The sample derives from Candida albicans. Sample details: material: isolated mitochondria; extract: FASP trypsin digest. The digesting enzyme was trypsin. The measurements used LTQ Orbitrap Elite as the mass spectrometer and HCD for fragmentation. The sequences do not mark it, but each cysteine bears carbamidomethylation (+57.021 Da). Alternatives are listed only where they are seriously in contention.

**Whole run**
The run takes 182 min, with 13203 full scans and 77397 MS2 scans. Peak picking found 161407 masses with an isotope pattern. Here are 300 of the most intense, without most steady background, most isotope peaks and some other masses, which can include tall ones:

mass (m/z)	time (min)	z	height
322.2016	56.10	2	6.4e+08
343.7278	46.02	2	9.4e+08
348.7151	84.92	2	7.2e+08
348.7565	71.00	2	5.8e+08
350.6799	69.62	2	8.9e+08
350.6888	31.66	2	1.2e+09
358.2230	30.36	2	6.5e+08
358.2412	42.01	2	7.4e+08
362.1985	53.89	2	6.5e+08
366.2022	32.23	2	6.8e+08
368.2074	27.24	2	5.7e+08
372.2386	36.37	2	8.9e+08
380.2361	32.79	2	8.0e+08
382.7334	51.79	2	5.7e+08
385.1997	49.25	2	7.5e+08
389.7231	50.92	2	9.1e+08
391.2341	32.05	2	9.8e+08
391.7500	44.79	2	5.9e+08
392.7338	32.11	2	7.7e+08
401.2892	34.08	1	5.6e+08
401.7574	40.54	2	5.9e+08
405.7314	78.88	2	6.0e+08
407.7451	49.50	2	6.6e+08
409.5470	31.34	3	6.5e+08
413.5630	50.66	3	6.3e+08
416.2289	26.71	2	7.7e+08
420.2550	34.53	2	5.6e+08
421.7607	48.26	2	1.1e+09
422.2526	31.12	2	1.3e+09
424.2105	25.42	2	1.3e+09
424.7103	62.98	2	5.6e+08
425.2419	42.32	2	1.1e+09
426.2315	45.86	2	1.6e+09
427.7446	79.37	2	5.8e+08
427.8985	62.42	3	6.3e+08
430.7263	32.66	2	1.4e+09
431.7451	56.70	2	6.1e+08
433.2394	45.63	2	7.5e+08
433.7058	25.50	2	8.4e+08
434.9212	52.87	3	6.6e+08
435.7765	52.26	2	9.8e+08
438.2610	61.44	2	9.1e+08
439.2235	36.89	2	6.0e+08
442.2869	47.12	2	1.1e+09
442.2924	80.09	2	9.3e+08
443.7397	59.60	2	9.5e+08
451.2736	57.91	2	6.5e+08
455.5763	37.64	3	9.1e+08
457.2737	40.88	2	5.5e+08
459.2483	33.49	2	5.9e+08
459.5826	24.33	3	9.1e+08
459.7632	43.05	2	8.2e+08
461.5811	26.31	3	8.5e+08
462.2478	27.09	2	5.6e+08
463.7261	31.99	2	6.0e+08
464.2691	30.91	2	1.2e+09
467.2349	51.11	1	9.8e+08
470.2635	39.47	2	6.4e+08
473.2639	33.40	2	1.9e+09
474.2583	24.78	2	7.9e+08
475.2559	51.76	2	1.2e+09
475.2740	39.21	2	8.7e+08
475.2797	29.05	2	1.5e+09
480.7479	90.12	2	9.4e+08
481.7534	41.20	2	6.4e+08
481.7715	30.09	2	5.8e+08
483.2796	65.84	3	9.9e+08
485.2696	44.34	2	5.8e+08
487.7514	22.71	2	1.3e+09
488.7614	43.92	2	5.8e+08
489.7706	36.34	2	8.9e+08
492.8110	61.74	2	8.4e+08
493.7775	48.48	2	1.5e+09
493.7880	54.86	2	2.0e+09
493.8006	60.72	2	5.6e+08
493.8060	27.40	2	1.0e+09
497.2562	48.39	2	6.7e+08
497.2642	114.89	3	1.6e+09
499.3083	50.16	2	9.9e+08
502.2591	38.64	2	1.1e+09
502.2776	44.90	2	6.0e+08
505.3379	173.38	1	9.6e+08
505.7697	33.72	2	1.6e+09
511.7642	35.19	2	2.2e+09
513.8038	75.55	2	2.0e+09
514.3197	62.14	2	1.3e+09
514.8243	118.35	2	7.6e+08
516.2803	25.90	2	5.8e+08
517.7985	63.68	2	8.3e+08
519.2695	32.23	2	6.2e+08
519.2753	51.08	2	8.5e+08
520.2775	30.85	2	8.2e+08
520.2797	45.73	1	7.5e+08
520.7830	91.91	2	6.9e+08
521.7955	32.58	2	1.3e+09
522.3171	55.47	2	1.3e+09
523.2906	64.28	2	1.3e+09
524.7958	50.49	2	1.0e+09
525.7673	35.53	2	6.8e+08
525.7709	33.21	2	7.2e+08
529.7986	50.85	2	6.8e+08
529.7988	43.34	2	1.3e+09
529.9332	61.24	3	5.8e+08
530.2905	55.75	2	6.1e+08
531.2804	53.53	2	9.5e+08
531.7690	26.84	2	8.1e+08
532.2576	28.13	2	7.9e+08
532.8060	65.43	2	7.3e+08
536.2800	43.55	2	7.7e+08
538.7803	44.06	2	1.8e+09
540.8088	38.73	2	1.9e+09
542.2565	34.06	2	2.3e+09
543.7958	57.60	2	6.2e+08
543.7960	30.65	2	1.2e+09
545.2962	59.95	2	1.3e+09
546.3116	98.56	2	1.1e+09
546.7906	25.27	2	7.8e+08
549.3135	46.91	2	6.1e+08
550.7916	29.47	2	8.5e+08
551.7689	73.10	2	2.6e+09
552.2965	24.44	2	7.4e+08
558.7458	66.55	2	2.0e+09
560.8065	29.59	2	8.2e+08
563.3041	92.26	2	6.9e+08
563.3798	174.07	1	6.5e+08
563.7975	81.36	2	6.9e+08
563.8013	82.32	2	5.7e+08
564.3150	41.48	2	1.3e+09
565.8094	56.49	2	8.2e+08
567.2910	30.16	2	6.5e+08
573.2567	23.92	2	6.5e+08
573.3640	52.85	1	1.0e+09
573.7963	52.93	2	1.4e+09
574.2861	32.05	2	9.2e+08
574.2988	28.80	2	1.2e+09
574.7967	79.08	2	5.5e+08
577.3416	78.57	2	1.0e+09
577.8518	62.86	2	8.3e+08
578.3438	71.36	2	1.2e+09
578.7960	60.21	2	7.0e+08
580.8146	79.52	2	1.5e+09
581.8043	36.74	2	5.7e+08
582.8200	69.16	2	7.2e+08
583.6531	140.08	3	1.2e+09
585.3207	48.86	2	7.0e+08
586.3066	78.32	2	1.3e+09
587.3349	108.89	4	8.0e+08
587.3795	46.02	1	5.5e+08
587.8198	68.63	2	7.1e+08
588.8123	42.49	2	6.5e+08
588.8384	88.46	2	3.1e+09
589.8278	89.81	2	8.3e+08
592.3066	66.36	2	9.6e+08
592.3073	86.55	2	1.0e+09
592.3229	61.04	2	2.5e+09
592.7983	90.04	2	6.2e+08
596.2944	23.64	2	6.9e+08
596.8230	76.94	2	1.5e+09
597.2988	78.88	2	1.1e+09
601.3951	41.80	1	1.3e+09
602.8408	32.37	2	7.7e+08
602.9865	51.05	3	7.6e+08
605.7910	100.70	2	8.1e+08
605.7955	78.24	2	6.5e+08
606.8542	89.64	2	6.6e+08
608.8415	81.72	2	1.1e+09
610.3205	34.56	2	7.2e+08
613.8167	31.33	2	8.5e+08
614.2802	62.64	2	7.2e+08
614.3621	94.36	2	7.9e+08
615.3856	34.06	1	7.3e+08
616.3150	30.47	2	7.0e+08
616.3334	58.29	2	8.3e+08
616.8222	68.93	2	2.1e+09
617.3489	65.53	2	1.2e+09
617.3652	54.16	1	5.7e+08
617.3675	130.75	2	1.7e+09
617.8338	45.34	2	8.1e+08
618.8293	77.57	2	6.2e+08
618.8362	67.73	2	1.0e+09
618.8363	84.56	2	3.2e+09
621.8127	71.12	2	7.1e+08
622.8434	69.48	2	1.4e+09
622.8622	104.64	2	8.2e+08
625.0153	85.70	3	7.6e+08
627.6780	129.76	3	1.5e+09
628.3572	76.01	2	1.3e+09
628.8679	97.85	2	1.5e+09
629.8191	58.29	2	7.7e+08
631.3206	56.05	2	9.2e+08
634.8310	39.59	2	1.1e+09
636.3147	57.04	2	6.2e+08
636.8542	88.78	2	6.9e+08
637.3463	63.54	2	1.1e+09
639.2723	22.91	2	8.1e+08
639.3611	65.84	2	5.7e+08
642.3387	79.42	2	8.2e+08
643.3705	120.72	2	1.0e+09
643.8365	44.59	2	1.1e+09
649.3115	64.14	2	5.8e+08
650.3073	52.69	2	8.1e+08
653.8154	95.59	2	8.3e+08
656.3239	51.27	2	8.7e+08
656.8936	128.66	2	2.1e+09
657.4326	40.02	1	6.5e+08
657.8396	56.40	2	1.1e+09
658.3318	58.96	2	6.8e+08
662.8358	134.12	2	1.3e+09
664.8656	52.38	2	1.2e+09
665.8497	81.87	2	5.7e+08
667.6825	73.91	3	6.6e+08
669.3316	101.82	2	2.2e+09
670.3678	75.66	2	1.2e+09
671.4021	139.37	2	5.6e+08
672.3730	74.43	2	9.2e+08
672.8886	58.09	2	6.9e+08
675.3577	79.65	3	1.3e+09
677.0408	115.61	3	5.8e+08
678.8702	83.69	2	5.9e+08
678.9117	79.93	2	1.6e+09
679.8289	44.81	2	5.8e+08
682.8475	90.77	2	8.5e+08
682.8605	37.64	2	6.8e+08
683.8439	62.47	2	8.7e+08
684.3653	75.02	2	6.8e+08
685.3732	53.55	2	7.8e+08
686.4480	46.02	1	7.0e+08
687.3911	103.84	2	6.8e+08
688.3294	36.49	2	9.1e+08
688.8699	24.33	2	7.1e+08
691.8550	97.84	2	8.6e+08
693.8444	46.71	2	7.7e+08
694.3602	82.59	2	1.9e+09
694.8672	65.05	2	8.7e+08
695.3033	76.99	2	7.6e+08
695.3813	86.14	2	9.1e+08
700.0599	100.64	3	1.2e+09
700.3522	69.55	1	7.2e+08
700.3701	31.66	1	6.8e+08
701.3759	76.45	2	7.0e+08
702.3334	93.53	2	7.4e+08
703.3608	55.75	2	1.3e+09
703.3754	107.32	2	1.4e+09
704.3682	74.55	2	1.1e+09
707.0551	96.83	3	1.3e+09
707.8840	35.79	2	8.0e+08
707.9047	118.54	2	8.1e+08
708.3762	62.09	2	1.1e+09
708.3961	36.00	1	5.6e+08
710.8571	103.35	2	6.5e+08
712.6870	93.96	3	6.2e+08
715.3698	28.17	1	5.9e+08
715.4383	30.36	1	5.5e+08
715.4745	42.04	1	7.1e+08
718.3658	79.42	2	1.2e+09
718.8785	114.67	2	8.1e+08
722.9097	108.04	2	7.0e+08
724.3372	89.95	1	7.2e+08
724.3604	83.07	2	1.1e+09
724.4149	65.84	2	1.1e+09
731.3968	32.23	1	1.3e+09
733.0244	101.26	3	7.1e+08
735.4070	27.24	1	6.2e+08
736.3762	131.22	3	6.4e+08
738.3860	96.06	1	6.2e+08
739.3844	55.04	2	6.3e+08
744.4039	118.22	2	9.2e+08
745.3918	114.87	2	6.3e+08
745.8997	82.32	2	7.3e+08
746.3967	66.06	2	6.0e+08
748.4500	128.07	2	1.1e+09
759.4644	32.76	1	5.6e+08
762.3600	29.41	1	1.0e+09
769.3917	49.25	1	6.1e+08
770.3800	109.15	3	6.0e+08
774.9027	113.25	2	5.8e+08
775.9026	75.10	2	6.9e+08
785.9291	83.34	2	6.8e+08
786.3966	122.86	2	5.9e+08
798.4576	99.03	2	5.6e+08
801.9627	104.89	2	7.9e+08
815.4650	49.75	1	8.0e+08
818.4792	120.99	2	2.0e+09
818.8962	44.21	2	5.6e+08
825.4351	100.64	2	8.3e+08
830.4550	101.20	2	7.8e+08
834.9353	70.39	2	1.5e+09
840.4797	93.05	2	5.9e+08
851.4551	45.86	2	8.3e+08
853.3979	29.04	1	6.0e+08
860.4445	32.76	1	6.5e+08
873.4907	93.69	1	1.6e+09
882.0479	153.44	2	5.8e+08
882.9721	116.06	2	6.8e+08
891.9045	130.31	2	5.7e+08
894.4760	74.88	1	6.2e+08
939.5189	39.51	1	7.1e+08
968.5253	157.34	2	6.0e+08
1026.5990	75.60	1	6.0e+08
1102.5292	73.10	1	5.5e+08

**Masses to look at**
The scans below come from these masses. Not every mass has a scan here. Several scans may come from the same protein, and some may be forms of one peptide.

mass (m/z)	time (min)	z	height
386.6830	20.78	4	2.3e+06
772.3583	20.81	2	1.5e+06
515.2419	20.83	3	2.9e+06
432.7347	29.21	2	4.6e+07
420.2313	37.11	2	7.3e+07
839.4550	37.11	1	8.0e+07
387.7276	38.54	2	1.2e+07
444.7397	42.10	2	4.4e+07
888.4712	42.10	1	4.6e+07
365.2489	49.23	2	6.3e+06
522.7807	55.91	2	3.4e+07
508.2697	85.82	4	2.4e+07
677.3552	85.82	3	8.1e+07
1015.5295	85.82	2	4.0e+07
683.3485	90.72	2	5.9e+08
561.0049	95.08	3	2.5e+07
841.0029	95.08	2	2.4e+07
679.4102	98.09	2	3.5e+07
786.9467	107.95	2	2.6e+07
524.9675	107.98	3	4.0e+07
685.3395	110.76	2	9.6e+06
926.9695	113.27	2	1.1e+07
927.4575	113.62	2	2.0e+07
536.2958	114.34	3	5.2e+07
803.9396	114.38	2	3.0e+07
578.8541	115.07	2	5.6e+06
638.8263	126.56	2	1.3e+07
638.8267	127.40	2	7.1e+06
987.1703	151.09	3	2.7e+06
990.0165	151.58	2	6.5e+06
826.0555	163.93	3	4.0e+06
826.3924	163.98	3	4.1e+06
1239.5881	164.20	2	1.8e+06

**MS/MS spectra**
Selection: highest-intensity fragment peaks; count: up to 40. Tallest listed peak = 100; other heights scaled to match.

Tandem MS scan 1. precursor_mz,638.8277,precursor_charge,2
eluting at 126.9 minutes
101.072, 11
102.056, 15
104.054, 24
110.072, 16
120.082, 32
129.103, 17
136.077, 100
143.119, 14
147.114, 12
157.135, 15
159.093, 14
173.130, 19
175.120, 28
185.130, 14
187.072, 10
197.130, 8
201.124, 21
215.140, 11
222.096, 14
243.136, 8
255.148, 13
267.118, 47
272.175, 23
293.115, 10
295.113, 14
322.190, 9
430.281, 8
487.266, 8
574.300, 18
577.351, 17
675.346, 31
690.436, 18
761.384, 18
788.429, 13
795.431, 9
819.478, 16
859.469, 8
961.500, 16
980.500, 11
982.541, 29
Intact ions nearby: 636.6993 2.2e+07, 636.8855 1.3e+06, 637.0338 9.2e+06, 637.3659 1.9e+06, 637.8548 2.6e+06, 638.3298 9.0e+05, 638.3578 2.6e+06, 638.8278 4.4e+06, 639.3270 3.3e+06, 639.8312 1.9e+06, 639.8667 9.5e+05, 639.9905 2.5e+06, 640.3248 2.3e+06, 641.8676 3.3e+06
Likeliest peptide: MYYELFAIAR (99%)
Ion assignments: {"175.12": "y1", "430.28": "y4", "577.35": "y5", "690.44": "y6", "819.48": "y7", "982.54": "y8", "295.11": "b2", "267.12": "a2", "157.14": "internal-AI-CO", "185.13": "internal-AI", "215.14": "internal-EL-CO", "243.14": "internal-EL", "293.12": "internal-YE", "102.06": "immonium E", "104.05": "immonium M", "120.08": "immonium F", "136.08": "immonium Y"}

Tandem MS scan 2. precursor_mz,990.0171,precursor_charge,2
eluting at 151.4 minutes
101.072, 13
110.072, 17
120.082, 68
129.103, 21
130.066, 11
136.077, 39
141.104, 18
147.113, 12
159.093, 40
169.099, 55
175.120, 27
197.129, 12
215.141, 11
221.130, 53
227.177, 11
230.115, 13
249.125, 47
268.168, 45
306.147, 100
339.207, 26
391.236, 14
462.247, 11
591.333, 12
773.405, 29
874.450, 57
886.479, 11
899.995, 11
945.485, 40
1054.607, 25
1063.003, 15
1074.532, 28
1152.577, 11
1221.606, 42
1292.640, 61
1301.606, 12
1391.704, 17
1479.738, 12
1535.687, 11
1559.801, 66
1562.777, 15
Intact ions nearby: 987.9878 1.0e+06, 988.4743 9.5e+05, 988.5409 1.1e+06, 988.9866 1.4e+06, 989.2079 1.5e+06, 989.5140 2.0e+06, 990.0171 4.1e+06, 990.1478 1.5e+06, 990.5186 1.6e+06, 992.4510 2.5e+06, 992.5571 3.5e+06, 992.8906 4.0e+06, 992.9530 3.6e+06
Likeliest peptide: TFGLPAVAFEAPGEMLATR with an M+1 precursor (99%)
Ion assignments: {"175.12": "y1", "591.33": "y5", "874.45": "y8", "945.49": "y9", "1074.53": "y10", "1221.61": "y11", "1292.64": "y12", "1391.70": "y13", "1559.80": "y15", "249.13": "b2", "306.15": "b3", "221.13": "a2", "141.10": "internal-PA-CO", "169.10": "internal-PA", "268.17": "internal-GLP", "339.21": "internal-GLPA", "120.08": "immonium F"}

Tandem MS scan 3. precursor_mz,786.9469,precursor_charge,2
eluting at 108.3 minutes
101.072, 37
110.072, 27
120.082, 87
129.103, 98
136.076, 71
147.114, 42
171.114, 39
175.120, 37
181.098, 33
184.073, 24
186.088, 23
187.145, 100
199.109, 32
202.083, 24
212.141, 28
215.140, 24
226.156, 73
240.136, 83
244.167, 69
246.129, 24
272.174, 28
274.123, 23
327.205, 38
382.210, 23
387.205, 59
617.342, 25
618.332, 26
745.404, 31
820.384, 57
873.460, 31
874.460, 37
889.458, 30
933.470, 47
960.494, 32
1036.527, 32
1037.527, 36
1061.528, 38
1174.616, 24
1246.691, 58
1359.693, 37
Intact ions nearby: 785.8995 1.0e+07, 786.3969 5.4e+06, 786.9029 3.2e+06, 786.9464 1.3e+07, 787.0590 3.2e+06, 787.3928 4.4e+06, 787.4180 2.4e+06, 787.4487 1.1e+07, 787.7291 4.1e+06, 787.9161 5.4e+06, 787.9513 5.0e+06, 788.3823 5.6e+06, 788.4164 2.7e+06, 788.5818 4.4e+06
Likeliest peptide: TPKPELQLFQFPK (90%)
Ion assignments: {"147.11": "y1", "244.17": "y2", "1246.69": "y10", "199.11": "b2", "327.21": "b3", "129.10": "y1-H2O", "226.16": "y2-H2O", "181.10": "b2-H2O", "171.11": "a2", "101.07": "immonium Q", "120.08": "immonium F"}

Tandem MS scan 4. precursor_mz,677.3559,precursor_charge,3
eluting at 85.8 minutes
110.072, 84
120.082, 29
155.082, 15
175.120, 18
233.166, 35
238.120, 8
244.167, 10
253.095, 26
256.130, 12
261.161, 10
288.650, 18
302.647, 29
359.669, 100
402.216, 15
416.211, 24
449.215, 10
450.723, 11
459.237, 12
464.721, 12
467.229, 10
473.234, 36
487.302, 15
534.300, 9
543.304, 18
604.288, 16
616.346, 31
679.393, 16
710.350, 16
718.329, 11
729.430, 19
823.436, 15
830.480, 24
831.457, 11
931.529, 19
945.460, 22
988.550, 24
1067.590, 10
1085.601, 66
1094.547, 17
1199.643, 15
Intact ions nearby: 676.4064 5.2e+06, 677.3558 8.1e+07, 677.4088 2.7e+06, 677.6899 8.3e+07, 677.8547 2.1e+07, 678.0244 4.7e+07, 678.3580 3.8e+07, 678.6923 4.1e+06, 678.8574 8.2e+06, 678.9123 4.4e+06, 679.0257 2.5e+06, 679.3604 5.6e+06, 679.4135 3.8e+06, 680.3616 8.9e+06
Likeliest peptide: HDLTHNLNPGTTIEQALR (99%)
Ion assignments: {"175.12": "y1", "487.30": "y4", "616.35": "y5", "729.43": "y6", "830.48": "y7", "931.53": "y8", "988.55": "y9", "1085.60": "y10", "543.30": "y10 2+", "1199.64": "y11", "253.10": "b2", "467.23": "b4", "604.29": "b5", "302.65": "b5 2+", "718.33": "b6", "359.67": "b6 2+", "416.21": "b7 2+", "945.46": "b8", "473.23": "b8 2+", "1067.59": "y10-H2O", "534.30": "y10-H2O 2+", "449.22": "b4-H2O", "464.72": "b8-NH3 2+", "155.08": "internal-PG", "238.12": "internal-PGT-H2O", "256.13": "internal-PGT", "110.07": "immonium H"}

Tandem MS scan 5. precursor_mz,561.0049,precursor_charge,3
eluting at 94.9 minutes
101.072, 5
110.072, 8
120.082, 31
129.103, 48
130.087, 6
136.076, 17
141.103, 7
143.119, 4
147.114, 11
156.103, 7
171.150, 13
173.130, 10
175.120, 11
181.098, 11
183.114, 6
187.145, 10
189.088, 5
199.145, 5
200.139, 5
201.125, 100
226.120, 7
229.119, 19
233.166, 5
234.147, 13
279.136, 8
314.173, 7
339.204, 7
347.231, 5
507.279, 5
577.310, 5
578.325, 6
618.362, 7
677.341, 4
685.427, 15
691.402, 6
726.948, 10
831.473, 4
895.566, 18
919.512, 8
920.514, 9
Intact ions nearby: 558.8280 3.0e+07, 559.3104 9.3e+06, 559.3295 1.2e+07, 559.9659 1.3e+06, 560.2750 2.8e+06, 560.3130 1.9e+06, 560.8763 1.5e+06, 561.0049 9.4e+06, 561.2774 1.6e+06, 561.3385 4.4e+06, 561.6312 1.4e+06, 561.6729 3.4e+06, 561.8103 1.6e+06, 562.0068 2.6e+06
Likeliest peptide: DITSLGAKPLPQIISK (90%)
Ion assignments: {"147.11": "y1", "234.15": "y2", "347.23": "y3", "685.43": "y6", "895.57": "y8", "726.95": "y14 2+", "229.12": "b2", "129.10": "y1-H2O", "130.09": "y1-NH3", "201.13": "a2", "189.09": "internal-TS", "200.14": "internal-AK", "226.12": "internal-PQ", "339.20": "internal-LPQ", "101.07": "immonium Q"}

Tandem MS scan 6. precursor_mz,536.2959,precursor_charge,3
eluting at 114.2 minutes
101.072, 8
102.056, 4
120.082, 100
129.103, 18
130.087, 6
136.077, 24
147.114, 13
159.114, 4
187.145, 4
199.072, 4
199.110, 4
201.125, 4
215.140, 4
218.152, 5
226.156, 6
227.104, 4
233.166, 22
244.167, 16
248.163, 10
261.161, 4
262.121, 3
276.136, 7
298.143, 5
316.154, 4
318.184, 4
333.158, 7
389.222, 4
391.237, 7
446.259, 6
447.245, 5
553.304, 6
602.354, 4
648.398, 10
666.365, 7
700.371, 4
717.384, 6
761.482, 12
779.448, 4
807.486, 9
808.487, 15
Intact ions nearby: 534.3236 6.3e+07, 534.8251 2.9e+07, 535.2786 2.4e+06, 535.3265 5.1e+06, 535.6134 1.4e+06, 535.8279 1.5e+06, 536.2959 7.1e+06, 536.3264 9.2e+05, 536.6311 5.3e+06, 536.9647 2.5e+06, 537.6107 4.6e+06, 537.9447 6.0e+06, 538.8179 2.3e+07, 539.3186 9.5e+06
Likeliest peptide: TPKPEFQLFQFPK (99%)
Ion assignments: {"147.11": "y1", "244.17": "y2", "391.24": "y3", "666.37": "y5", "779.45": "y6", "199.11": "b2", "553.30": "b5", "700.37": "b6", "129.10": "y1-H2O", "130.09": "y1-NH3", "226.16": "y2-H2O", "227.10": "internal-PE", "233.17": "internal-LF-CO", "261.16": "internal-LF", "276.14": "internal-FQ", "389.22": "internal-FQL", "101.07": "immonium Q", "102.06": "immonium E", "120.08": "immonium F"}

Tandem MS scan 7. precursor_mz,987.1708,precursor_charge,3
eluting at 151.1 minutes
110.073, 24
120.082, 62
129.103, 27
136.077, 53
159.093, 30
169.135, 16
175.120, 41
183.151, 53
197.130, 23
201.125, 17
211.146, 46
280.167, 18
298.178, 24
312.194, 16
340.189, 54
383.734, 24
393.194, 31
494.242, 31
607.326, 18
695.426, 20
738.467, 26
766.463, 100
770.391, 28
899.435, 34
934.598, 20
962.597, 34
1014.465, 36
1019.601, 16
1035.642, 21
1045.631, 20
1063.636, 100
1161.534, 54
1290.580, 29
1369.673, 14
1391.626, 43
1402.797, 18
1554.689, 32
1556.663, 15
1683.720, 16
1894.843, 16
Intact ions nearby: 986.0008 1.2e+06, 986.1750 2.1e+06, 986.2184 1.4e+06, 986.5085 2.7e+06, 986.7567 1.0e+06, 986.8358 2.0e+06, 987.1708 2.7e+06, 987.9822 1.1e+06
Likeliest peptide: RPLSGIAAPVTPLEYTEFDEYLTSMR with an M+3 precursor (99%)
Ion assignments: {"175.12": "y1", "393.19": "y3", "494.24": "y4", "607.33": "y5", "770.39": "y6", "899.44": "y7", "1014.47": "y8", "1161.53": "y9", "1290.58": "y10", "1391.63": "y11", "1554.69": "y12", "1683.72": "y13", "695.43": "b7", "766.46": "b8", "383.73": "b8 2+", "962.60": "b10", "1063.64": "b11", "1045.63": "b11-H2O", "738.47": "a8", "1035.64": "a11", "169.14": "internal-PV-CO", "183.15": "internal-PL-CO", "197.13": "internal-PV", "201.13": "internal-LS", "211.15": "internal-PL", "280.17": "internal-PLS-H2O", "298.18": "internal-PLS", "312.19": "internal-TPL", "340.19": "internal-PLE", "120.08": "immonium F", "136.08": "immonium Y"}

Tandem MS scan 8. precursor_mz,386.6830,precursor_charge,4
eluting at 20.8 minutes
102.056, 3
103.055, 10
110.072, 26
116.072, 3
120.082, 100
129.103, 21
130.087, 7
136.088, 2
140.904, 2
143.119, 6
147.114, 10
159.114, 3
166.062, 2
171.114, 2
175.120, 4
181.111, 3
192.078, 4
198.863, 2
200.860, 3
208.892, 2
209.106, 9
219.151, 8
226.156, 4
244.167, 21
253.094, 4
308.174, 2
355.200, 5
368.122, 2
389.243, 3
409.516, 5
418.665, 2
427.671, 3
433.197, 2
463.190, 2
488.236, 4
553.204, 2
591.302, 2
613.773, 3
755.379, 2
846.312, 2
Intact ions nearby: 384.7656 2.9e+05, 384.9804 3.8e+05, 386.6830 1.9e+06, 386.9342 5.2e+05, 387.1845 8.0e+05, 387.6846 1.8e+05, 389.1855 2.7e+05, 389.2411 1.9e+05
Likeliest peptide: FVAHDDNEKDEPK (90%)
Ion assignments: {"147.11": "y1", "244.17": "y2", "488.24": "y4", "613.77": "y10 2+", "409.52": "y10 3+", "433.20": "y11 3+", "129.10": "y1-H2O", "130.09": "y1-NH3", "226.16": "y2-H2O", "355.20": "y3-H2O", "219.15": "a2", "143.12": "internal-VA-CO", "171.11": "internal-VA", "181.11": "internal-AH-CO", "209.11": "internal-AH", "253.09": "internal-HD", "308.17": "internal-VAH", "368.12": "internal-HDD", "102.06": "immonium E", "110.07": "immonium H", "120.08": "immonium F"}

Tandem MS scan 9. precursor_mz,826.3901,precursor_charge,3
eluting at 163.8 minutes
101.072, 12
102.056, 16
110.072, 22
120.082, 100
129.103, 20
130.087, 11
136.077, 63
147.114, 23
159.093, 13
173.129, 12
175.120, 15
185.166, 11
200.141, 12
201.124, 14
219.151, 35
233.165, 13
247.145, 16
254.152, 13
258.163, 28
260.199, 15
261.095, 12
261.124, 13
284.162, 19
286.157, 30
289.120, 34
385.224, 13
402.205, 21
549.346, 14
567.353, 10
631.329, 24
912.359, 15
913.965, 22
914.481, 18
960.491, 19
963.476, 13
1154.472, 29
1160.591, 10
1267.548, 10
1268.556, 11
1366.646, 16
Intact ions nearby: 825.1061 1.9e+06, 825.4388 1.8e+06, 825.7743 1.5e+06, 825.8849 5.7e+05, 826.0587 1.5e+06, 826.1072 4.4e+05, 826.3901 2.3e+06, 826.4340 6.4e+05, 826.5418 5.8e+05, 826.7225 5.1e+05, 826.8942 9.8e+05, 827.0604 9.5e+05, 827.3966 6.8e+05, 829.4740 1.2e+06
Likeliest peptide: DCHDIAEALQYSIESLPMVER with an M+1 precursor (55%); else DCHDIAEALQ[+0.9840]YSIESLPMVER (25%)
Either deamidation, or the instrument picked a heavier isotope.
Ion assignments, taking the likeliest candidate: {"175.12": "y1", "631.33": "y5", "960.49": "y8", "912.36": "b8", "385.22": "y3-H2O", "101.07": "immonium Q", "102.06": "immonium E", "110.07": "immonium H", "136.08": "immonium Y"}

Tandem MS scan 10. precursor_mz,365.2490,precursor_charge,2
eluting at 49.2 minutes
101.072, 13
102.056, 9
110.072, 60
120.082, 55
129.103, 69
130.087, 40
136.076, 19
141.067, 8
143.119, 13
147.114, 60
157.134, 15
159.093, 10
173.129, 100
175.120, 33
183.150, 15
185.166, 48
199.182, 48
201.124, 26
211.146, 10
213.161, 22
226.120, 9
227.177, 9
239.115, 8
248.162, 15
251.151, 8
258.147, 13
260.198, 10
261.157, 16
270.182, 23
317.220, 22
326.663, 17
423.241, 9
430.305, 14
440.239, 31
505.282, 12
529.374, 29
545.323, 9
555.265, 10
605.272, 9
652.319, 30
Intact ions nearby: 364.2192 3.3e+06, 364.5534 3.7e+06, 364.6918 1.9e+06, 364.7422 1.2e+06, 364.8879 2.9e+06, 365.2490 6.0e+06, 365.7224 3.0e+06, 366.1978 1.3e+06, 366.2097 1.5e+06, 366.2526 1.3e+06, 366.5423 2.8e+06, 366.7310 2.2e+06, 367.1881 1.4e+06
Likeliest peptide: TVVIGIK (99%)
Ion assignments: {"147.11": "y1", "260.20": "y2", "317.22": "y3", "430.31": "y4", "529.37": "y5", "201.12": "b2", "129.10": "y1-H2O", "130.09": "y1-NH3", "173.13": "a2", "270.18": "internal-VIG"}

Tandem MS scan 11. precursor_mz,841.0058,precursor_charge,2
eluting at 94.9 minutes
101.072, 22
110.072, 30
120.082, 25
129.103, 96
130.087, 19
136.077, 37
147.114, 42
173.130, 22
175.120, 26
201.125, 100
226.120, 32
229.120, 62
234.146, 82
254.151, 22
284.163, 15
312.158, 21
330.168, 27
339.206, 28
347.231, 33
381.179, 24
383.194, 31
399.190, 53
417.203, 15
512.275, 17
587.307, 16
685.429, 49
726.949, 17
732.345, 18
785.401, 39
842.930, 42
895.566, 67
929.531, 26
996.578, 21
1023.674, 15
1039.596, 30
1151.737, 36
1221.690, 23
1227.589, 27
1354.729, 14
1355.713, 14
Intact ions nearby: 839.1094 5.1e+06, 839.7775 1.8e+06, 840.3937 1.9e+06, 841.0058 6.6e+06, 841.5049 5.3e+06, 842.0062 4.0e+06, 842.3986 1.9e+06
The same neutral mass as scan 5, in a different charge state and at about the same time. The peaks in common include scan 5's b2, y1, y2, y3, y6, y8 and y14 2+.
Likeliest peptide: DITSLGAKPLPQIISK (99%)
Ion assignments: {"147.11": "y1", "234.15": "y2", "347.23": "y3", "685.43": "y6", "895.57": "y8", "726.95": "y14 2+", "229.12": "b2", "330.17": "b3", "417.20": "b4", "587.31": "b6", "996.58": "b10", "1221.69": "b12", "129.10": "y1-H2O", "130.09": "y1-NH3", "312.16": "b3-H2O", "399.19": "b4-H2O", "512.28": "b5-H2O", "201.13": "a2", "226.12": "internal-PQ", "339.21": "internal-LPQ", "101.07": "immonium Q"}

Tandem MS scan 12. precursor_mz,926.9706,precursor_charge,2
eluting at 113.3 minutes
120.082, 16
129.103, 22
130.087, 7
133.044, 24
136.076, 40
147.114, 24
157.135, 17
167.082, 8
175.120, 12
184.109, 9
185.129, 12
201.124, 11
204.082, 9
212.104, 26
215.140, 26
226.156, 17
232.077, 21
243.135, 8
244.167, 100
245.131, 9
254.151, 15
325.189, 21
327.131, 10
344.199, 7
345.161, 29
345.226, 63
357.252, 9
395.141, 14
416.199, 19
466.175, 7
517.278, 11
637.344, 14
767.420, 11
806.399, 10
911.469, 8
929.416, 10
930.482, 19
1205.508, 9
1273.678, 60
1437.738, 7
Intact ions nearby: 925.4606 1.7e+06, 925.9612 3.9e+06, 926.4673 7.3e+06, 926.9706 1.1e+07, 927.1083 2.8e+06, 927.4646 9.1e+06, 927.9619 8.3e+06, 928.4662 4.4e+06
Likeliest peptide: ELPNNGFGINNYYIPK (90%)
Ion assignments: {"147.11": "y1", "244.17": "y2", "357.25": "y3", "911.47": "y7", "243.14": "b2", "129.10": "y1-H2O", "130.09": "y1-NH3", "226.16": "y2-H2O", "215.14": "a2", "325.19": "internal-LPN", "120.08": "immonium F", "136.08": "immonium Y"}

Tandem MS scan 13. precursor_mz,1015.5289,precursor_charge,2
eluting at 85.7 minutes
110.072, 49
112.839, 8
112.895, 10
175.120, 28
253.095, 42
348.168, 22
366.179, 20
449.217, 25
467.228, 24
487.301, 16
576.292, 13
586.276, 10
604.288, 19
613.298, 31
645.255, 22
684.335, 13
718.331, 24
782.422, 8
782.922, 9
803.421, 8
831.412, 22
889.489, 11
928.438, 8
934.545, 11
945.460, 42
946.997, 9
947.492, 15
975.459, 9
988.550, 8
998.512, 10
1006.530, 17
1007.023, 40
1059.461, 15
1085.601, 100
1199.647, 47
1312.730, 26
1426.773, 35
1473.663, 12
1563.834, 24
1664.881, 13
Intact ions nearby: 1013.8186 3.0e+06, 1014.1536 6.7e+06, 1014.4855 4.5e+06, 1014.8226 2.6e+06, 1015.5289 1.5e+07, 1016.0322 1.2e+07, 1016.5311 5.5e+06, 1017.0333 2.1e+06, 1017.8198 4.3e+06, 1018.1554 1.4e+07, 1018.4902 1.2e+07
The same neutral mass as scan 4, in a different charge state and at about the same time. The peaks in common include that scan's b5, b6, b8, y1, y4, y9, y10 and y11.
Likeliest peptide: HDLTHNLNPGTTIEQALR (99%)
Ion assignments: {"175.12": "y1", "487.30": "y4", "988.55": "y9", "1085.60": "y10", "1199.65": "y11", "1312.73": "y12", "1426.77": "y13", "1563.83": "y14", "782.42": "y14 2+", "1664.88": "y15", "889.49": "y16 2+", "947.00": "y17 2+", "253.10": "b2", "366.18": "b3", "467.23": "b4", "604.29": "b5", "718.33": "b6", "831.41": "b7", "945.46": "b8", "348.17": "b3-H2O", "449.22": "b4-H2O", "586.28": "b5-H2O", "928.44": "b8-NH3", "576.29": "a5", "803.42": "a7", "1006.53": "prec-H2O 2+", "1007.02": "prec-NH3 2+", "110.07": "immonium H", "782.92": "y14 2+ isotope", "947.49": "y17 2+ isotope"}

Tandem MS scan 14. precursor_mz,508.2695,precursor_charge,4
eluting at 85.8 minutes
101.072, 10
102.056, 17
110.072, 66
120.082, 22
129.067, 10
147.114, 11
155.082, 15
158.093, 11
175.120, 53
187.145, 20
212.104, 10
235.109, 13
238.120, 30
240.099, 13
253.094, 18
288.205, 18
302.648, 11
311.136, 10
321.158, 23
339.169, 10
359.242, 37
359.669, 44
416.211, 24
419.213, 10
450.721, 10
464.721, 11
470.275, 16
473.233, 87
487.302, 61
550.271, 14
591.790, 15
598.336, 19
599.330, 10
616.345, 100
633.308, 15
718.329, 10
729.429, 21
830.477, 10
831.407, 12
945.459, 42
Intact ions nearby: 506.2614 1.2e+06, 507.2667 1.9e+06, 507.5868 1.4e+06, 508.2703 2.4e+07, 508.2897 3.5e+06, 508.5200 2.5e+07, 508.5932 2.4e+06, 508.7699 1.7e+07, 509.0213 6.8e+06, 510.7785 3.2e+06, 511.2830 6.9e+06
The same neutral mass as scan 4, at another charge and at about the same time. The peaks in common include scan 4's b7 2+, b8, b8 2+, y1, y4, y5, y6 and y7.
Likeliest peptide: HDLTHNLNPGTTIEQALR (99%)
Ion assignments: {"175.12": "y1", "288.21": "y2", "359.24": "y3", "487.30": "y4", "616.35": "y5", "729.43": "y6", "830.48": "y7", "253.09": "b2", "302.65": "b5 2+", "718.33": "b6", "359.67": "b6 2+", "416.21": "b7 2+", "945.46": "b8", "473.23": "b8 2+", "550.27": "b10 2+", "158.09": "y1-NH3", "470.28": "y4-NH3", "598.34": "y5-H2O", "464.72": "b8-NH3 2+", "591.79": "b11-H2O 2+", "155.08": "internal-PG", "212.10": "internal-NP", "101.07": "immonium Q", "102.06": "immonium E", "110.07": "immonium H"}

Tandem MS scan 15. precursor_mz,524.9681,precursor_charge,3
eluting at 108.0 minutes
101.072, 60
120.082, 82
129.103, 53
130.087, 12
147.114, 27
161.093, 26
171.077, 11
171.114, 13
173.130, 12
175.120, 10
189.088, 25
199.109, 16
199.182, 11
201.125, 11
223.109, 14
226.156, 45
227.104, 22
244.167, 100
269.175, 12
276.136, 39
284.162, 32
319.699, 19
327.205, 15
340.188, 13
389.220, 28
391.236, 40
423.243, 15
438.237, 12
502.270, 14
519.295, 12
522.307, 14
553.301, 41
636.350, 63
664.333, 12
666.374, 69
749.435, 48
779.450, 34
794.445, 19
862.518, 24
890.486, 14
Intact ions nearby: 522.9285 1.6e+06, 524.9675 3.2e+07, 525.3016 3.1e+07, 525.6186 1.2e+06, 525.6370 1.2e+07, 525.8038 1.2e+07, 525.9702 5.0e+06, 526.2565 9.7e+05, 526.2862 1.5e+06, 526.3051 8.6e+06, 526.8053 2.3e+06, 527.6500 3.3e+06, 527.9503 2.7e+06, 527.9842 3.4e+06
Same neutral mass as scan 3, at another charge and at about the same time. The peaks in common include scan 3's b2, b3, y1 and y2.
Likeliest peptide: TPKPELQLFQFPK (99%)
Ion assignments: {"147.11": "y1", "244.17": "y2", "391.24": "y3", "519.30": "y4", "779.45": "y6", "199.11": "b2", "327.21": "b3", "553.30": "b5", "794.45": "b7", "129.10": "y1-H2O", "130.09": "y1-NH3", "226.16": "y2-H2O", "502.27": "y4-NH3", "171.11": "a2", "227.10": "internal-PE", "276.14": "internal-FQ", "340.19": "internal-PEL", "389.22": "internal-QLF", "101.07": "immonium Q", "120.08": "immonium F"}

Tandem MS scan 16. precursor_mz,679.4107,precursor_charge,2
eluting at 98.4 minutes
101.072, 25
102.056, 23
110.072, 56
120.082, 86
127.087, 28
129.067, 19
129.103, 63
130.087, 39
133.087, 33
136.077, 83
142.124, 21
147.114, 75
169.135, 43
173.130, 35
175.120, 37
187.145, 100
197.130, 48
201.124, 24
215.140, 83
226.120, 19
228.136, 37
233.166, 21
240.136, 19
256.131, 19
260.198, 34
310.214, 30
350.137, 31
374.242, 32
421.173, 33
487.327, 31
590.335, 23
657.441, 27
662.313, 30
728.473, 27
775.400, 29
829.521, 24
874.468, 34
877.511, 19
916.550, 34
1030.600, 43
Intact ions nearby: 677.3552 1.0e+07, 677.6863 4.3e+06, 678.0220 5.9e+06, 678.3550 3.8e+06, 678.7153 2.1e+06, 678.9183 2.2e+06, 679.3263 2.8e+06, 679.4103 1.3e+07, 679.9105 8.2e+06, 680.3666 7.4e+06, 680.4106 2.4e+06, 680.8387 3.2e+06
Likeliest peptide: LTINSTAGIINIK (99%)
Ion assignments: {"147.11": "y1", "260.20": "y2", "374.24": "y3", "487.33": "y4", "657.44": "y6", "728.47": "y7", "829.52": "y8", "916.55": "y9", "1030.60": "y10", "215.14": "b2", "129.10": "y1-H2O", "130.09": "y1-NH3", "197.13": "b2-H2O", "310.21": "b3-H2O", "187.15": "a2", "101.07": "internal-AG-CO", "129.07": "internal-AG", "228.14": "internal-IN"}

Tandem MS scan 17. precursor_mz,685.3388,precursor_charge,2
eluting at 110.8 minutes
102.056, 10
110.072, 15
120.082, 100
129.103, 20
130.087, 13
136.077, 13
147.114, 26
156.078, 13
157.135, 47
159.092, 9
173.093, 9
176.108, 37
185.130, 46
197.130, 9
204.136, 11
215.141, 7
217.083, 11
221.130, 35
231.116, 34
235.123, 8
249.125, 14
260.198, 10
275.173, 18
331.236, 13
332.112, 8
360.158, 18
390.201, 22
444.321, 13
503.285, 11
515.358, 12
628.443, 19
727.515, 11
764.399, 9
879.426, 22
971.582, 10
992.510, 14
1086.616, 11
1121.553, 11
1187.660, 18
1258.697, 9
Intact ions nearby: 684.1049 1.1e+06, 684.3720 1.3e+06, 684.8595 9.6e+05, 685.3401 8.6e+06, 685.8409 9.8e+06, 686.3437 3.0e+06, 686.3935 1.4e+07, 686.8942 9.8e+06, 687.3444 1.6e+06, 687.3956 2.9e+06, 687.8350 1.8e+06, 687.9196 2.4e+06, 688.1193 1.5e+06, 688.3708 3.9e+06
Likeliest peptide: FTEIDNFLDAGK (99%)
Ion assignments: {"147.11": "y1", "204.14": "y2", "275.17": "y3", "390.20": "y4", "503.29": "y5", "764.40": "y7", "879.43": "y8", "992.51": "y9", "1121.55": "y10", "249.13": "b2", "129.10": "y1-H2O", "130.09": "y1-NH3", "231.12": "b2-H2O", "360.16": "b3-H2O", "221.13": "a2", "102.06": "immonium E", "120.08": "immonium F"}

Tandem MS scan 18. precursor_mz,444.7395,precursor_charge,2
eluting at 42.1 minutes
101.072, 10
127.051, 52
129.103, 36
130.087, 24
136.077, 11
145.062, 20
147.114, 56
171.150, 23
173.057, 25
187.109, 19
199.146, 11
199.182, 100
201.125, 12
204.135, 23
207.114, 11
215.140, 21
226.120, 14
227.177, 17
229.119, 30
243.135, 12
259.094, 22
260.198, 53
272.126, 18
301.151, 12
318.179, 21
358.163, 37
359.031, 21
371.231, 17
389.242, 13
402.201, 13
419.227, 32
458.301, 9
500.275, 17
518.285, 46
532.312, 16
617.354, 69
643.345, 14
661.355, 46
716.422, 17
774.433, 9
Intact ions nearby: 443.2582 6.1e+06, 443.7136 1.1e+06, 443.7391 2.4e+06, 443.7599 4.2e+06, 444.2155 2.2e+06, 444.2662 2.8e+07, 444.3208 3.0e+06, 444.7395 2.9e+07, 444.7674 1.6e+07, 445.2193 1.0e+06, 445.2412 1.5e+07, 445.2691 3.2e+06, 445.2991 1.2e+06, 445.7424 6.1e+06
Likeliest peptide: GDVVEEIK (99%)
Ion assignments: {"147.11": "y1", "260.20": "y2", "389.24": "y3", "518.29": "y4", "617.35": "y5", "716.42": "y6", "173.06": "b2", "272.13": "b3", "129.10": "y1-H2O", "130.09": "y1-NH3", "371.23": "y3-H2O", "500.28": "y4-H2O", "145.06": "a2", "358.16": "internal-VEE"}
Looks chimeric with: LIEITNGK, 2+, precursor 444.27. Ions: y2 204.14, b2 227.18, y3 318.18, y4 419.23, y5 532.31, y6 661.36

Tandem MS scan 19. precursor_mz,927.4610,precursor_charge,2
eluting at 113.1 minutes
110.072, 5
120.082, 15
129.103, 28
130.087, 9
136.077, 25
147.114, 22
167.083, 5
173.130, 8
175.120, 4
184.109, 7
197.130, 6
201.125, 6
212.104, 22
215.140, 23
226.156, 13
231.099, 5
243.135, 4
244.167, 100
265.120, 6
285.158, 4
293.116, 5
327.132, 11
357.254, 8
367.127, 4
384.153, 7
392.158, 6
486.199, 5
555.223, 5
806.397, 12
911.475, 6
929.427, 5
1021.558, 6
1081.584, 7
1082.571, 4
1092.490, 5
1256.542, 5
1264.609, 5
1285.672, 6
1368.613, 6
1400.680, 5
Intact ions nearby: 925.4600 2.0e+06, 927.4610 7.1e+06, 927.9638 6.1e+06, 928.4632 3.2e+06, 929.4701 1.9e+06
Relative to scan 12, this peptide measures about 0.98 Da heavier. Shared peaks include scan 12's b2, y1, y2, y3 and y7.
Likeliest peptide: ELPNN[+0.9840]GFGINNYYIPK (95%)
Ion assignments: {"147.11": "y1", "244.17": "y2", "357.25": "y3", "911.48": "y7", "1081.58": "y9", "1285.67": "y11", "1400.68": "y12", "806.40": "y14 2+", "243.14": "b2", "129.10": "y1-H2O", "130.09": "y1-NH3", "226.16": "y2-H2O", "215.14": "a2", "184.11": "internal-PN-CO", "212.10": "internal-PN", "285.16": "internal-GIN", "327.13": "internal-PNN[+0.9840]", "384.15": "internal-PNN[+0.9840]G", "392.16": "internal-NNY", "555.22": "internal-NNYY", "120.08": "immonium F", "136.08": "immonium Y"}

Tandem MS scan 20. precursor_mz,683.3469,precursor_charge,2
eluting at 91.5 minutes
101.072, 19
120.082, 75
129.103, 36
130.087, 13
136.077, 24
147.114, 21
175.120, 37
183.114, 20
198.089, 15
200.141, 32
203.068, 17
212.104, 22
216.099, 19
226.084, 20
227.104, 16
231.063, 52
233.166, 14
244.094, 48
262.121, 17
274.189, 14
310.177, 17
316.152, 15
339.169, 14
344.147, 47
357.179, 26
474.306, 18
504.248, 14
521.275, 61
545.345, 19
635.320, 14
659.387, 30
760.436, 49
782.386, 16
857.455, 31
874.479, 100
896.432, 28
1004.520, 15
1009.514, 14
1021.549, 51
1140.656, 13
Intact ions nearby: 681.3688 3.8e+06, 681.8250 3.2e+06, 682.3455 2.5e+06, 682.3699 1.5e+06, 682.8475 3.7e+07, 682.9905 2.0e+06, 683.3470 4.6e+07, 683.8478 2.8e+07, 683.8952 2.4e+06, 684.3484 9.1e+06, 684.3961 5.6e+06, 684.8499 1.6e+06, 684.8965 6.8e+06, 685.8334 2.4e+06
Likeliest peptide: QDLLNFNPNYK (99%)
Ion assignments: {"147.11": "y1", "310.18": "y2", "521.28": "y4", "635.32": "y5", "782.39": "y6", "896.43": "y7", "1009.51": "y8", "244.09": "b2", "357.18": "b3", "129.10": "y1-H2O", "130.09": "y1-NH3", "504.25": "y4-NH3", "226.08": "b2-H2O", "339.17": "b3-H2O", "101.07": "a1", "216.10": "a2", "120.08": "immonium F", "136.08": "immonium Y"}
Looks chimeric with: DDLFNTNASIVR, 2+, precursor 682.85. Ions: y1 175.12, b2 231.06, y2 274.19, b3 344.15, y4 474.31, y5 545.35, y6 659.39, y7 760.44, y8 874.48, y9 1021.55

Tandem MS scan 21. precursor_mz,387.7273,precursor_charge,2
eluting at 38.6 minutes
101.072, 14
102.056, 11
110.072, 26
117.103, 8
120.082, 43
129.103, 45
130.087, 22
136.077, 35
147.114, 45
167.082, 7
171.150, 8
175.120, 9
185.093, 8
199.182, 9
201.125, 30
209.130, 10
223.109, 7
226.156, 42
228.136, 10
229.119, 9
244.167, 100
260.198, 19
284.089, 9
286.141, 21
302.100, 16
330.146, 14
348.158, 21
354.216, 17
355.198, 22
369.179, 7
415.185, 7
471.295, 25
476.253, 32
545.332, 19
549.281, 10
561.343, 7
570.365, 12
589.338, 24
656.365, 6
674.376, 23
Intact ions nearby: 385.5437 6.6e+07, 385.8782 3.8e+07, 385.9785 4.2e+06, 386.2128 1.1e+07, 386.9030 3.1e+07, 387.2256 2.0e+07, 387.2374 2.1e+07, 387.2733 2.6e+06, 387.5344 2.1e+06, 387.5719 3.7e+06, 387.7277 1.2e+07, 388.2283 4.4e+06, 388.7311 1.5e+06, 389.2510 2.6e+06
Likeliest peptide: VEGDLLK with an M+1 precursor (98%)
Ion assignments: {"147.11": "y1", "260.20": "y2", "545.33": "y5", "674.38": "y6", "229.12": "b2", "286.14": "b3", "129.10": "y1-H2O", "130.09": "y1-NH3", "656.37": "y6-H2O", "201.13": "a2", "284.09": "internal-EGD-H2O", "302.10": "internal-EGD", "415.19": "internal-EGDL", "102.06": "immonium E"}

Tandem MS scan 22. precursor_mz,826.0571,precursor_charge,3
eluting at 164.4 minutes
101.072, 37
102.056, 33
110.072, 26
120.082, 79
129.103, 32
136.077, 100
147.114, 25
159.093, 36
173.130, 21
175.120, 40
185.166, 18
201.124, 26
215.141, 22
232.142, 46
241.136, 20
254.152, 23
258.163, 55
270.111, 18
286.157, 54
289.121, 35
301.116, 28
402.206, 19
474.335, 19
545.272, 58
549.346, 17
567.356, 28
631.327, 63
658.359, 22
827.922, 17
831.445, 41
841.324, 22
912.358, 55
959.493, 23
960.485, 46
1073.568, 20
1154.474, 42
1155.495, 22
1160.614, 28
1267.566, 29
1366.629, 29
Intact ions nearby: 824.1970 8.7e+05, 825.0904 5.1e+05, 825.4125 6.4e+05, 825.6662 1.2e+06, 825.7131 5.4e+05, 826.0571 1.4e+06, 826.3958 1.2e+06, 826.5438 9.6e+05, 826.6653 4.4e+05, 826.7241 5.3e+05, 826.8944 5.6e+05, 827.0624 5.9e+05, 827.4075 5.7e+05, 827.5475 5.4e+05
Likeliest peptide: DCHDIAEALQYSIESLPMVER (90%)
Ion assignments: {"175.12": "y1", "631.33": "y5", "831.45": "y7", "960.49": "y8", "1073.57": "y9", "1160.61": "y10", "841.32": "b7", "912.36": "b8", "286.16": "y2-H2O", "101.07": "immonium Q", "102.06": "immonium E", "110.07": "immonium H", "136.08": "immonium Y"}

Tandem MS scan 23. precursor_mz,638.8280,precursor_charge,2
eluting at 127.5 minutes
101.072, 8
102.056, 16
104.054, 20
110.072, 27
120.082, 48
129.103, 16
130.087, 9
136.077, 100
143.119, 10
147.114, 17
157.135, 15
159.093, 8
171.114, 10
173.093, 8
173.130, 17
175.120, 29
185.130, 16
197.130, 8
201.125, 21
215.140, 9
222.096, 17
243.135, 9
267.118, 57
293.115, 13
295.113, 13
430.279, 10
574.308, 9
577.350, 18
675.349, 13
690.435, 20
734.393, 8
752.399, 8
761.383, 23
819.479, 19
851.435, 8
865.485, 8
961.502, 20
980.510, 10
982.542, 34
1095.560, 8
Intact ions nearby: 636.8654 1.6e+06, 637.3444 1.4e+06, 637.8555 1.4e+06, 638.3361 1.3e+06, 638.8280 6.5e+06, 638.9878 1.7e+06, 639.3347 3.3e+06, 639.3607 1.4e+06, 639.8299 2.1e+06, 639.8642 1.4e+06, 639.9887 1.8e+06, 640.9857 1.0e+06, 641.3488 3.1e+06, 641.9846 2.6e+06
Same precursor as scan 1. Recurring here: scan 1's b2, y1, y4, y5, y6, y7 and y8.
Likeliest peptide: MYYELFAIAR (99%)
Ion assignments: {"175.12": "y1", "430.28": "y4", "577.35": "y5", "690.44": "y6", "819.48": "y7", "982.54": "y8", "295.11": "b2", "267.12": "a2", "157.14": "internal-AI-CO", "185.13": "internal-AI", "215.14": "internal-EL-CO", "243.14": "internal-EL", "293.12": "internal-YE", "102.06": "immonium E", "104.05": "immonium M", "120.08": "immonium F", "136.08": "immonium Y"}

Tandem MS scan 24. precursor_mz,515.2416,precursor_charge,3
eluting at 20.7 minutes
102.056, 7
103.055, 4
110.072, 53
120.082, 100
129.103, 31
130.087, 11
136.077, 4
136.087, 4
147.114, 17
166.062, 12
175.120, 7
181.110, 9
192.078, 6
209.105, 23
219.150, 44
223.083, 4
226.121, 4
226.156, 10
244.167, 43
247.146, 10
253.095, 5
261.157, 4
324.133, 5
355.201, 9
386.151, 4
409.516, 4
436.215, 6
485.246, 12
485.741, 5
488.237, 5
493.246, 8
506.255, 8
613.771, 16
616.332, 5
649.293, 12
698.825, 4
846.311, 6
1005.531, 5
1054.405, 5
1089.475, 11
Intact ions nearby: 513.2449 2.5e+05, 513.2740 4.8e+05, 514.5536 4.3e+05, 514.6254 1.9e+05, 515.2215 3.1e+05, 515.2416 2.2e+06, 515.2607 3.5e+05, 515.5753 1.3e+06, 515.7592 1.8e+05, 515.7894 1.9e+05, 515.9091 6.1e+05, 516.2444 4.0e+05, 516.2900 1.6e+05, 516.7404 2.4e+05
The same neutral mass as scan 8, in a different charge state and at about the same time. Recurring here: scan 8's y1, y2, y4, y10 2+ and y10 3+.
Likeliest peptide: FVAHDDNEKDEPK (99%)
Ion assignments: {"147.11": "y1", "244.17": "y2", "488.24": "y4", "616.33": "y5", "1089.48": "y9", "613.77": "y10 2+", "409.52": "y10 3+", "649.29": "y11 2+", "698.83": "y12 2+", "247.15": "b2", "129.10": "y1-H2O", "130.09": "y1-NH3", "226.16": "y2-H2O", "355.20": "y3-H2O", "219.15": "a2", "181.11": "internal-AH-CO", "209.11": "internal-AH", "253.10": "internal-HD", "324.13": "internal-AHD", "102.06": "immonium E", "110.07": "immonium H", "120.08": "immonium F"}

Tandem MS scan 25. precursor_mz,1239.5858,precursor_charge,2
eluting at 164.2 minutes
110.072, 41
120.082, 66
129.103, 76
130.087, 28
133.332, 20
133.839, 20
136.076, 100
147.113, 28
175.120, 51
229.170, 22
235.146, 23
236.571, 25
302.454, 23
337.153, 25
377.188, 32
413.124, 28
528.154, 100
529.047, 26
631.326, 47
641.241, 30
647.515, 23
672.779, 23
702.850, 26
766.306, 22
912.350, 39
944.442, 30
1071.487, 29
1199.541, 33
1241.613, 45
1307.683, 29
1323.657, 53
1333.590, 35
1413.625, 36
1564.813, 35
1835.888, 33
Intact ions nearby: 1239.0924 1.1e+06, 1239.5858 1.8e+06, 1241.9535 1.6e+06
Likeliest peptide: DCHDIAEALQYSIESLPMVER with an M+2 precursor (90%)
Ion assignments: {"175.12": "y1", "631.33": "y5", "1323.66": "y11", "1564.81": "y13", "1835.89": "y16", "413.12": "b3", "528.15": "b4", "641.24": "b5", "912.35": "b8", "110.07": "immonium H", "136.08": "immonium Y"}

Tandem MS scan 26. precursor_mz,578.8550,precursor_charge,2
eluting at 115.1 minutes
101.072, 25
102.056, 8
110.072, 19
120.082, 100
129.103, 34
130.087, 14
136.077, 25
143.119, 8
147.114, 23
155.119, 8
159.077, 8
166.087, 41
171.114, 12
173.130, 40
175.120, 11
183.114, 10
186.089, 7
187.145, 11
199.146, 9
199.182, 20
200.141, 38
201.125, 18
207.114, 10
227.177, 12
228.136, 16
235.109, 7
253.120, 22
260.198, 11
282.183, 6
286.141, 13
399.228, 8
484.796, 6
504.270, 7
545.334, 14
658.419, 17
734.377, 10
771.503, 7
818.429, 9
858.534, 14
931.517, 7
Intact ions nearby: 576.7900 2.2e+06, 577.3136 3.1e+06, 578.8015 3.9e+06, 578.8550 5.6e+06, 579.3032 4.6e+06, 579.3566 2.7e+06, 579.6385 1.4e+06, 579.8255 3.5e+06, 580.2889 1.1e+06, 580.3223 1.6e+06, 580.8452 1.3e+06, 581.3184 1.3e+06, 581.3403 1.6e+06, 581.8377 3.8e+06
Likeliest peptide: LGQSILGDIIK (99%)
Ion assignments: {"147.11": "y1", "260.20": "y2", "545.33": "y5", "658.42": "y6", "771.50": "y7", "858.53": "y8", "171.11": "b2", "129.10": "y1-H2O", "130.09": "y1-NH3", "484.80": "y9-H2O 2+", "143.12": "a2", "101.07": "immonium Q"}

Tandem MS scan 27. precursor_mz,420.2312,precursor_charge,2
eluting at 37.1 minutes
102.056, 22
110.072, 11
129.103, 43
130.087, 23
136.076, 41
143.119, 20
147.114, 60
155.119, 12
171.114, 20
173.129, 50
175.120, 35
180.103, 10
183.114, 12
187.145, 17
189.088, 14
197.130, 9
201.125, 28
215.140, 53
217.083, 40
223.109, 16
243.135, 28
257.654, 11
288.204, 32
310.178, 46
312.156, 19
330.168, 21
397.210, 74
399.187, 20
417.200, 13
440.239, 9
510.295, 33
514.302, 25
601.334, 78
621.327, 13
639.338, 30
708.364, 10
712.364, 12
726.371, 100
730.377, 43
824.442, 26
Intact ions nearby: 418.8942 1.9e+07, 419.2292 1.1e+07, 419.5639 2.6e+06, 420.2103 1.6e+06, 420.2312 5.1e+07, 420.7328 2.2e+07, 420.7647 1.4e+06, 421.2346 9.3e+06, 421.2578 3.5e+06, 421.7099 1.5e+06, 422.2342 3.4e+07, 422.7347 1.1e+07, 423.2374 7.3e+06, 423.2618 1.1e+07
Likeliest peptide: LSEISYK (99%)
Ion assignments: {"147.11": "y1", "310.18": "y2", "397.21": "y3", "510.30": "y4", "639.34": "y5", "726.37": "y6", "201.13": "b2", "330.17": "b3", "129.10": "y1-H2O", "130.09": "y1-NH3", "621.33": "y5-H2O", "708.36": "y6-H2O", "183.11": "b2-H2O", "312.16": "b3-H2O", "173.13": "a2", "189.09": "internal-SE-CO", "215.14": "internal-EI-CO", "217.08": "internal-SE", "243.14": "internal-EI", "417.20": "internal-SEIS", "102.06": "immonium E", "136.08": "immonium Y"}

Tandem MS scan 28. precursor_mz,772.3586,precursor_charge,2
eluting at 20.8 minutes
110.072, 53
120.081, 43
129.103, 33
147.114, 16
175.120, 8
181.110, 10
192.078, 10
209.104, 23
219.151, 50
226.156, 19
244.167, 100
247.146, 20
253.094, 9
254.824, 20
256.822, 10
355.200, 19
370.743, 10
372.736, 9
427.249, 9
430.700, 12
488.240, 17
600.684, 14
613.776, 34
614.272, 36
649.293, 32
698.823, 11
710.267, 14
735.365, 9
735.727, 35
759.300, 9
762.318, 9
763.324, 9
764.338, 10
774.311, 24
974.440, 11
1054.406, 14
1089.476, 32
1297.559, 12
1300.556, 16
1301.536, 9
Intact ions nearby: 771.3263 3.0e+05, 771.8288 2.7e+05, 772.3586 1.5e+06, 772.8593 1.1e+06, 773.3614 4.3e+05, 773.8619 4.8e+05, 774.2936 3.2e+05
The same neutral mass as scan 8, in a different charge state and at about the same time. Recurring here: scan 8's y1, y2, y4 and y10 2+.
Likeliest peptide: FVAHDDNEKDEPK (99%)
Ion assignments: {"147.11": "y1", "244.17": "y2", "488.24": "y4", "974.44": "y8", "1089.48": "y9", "613.78": "y10 2+", "1297.56": "y11", "649.29": "y11 2+", "698.82": "y12 2+", "247.15": "b2", "1300.56": "b11", "129.10": "y1-H2O", "226.16": "y2-H2O", "355.20": "y3-H2O", "219.15": "a2", "181.11": "internal-AH-CO", "209.10": "internal-AH", "253.09": "internal-HD", "110.07": "immonium H", "120.08": "immonium F", "614.27": "y10 2+ isotope"}

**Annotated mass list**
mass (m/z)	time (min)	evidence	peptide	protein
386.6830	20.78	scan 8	FVAHDDNEKDEPK	ATG15
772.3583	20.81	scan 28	FVAHDDNEKDEPK	ATG15
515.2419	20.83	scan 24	FVAHDDNEKDEPK	ATG15
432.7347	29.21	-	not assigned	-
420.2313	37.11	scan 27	LSEISYK	IMG2
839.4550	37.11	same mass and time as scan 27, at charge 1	LSEISYK	IMG2
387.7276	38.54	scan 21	VEGDLLK with an M+1 precursor	IMG2
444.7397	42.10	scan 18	GDVVEEIK	IMG2
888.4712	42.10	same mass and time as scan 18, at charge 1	GDVVEEIK	IMG2
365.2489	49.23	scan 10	TVVIGIK	ATG15
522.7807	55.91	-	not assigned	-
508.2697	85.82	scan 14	HDLTHNLNPGTTIEQALR	MRP17
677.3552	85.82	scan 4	HDLTHNLNPGTTIEQALR	MRP17
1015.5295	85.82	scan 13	HDLTHNLNPGTTIEQALR	MRP17
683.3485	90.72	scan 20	QDLLNFNPNYK	IMG2
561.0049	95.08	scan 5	DITSLGAKPLPQIISK	MRP17
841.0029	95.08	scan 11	DITSLGAKPLPQIISK	MRP17
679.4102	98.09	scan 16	LTINSTAGIINIK	IMG2
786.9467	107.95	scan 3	TPKPELQLFQFPK	a variant or close relative of IMG2
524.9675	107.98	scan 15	TPKPELQLFQFPK	a variant or close relative of IMG2
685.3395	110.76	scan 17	FTEIDNFLDAGK	Cation efflux protein transmembrane domain-containing protein (A0A1D8PT85)
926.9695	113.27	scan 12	ELPNNGFGINNYYIPK	IMG2
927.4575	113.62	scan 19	ELPNN[+0.9840]GFGINNYYIPK	IMG2
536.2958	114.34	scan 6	TPKPEFQLFQFPK	IMG2
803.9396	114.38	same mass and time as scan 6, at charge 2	TPKPEFQLFQFPK	IMG2
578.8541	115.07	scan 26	LGQSILGDIIK	polynucleotide adenylyltransferase (A0A8H6BSE0)
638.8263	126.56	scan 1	MYYELFAIAR	MRP17
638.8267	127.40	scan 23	MYYELFAIAR	MRP17
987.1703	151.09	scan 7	RPLSGIAAPVTPLEYTEFDEYLTSMR with an M+3 precursor	Cation efflux protein transmembrane domain-containing protein (A0A1D8PT85)
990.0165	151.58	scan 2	TFGLPAVAFEAPGEMLATR with an M+1 precursor	ATG15
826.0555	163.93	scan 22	DCHDIAEALQYSIESLPMVER	Cation efflux protein transmembrane domain-containing protein (A0A1D8PT85)
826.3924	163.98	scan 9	DCHDIAEALQYSIESLPMVER with an M+1 precursor (uncertain)	Cation efflux protein transmembrane domain-containing protein (A0A1D8PT85), if the peptide is right
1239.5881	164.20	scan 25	DCHDIAEALQYSIESLPMVER with an M+2 precursor	Cation efflux protein transmembrane domain-containing protein (A0A1D8PT85)

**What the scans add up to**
- Scans 1, 4, 5, 11, 13, 14 and 23: 3 peptides of Small ribosomal subunit protein bS6m (MRP17, Q5A4Z9). These scans cover residues 1-10, 41-56 and 99-116 of its 119 residues.
- Scans 2, 8, 10, 24 and 28: 3 peptides of Putative lipase ATG15 (ATG15, Q5A4N0). These scans cover residues 264-270, 376-394 and 500-512 of its 597 residues.
- Scans 3, 6, 12, 15, 16, 18, 19, 20, 21 and 27: 8 peptides of Large ribosomal subunit protein mL49 (IMG2, A0A1D8PM86) or of its close relatives.
- Scans 7, 17, 22 and 25: 3 peptides of Cation efflux protein transmembrane domain-containing protein (CAALFM_CR06230WA, A0A1D8PT85). These scans cover residues 67-92, 224-235 and 579-599 of its 616 residues. Scan 9 may belong here too.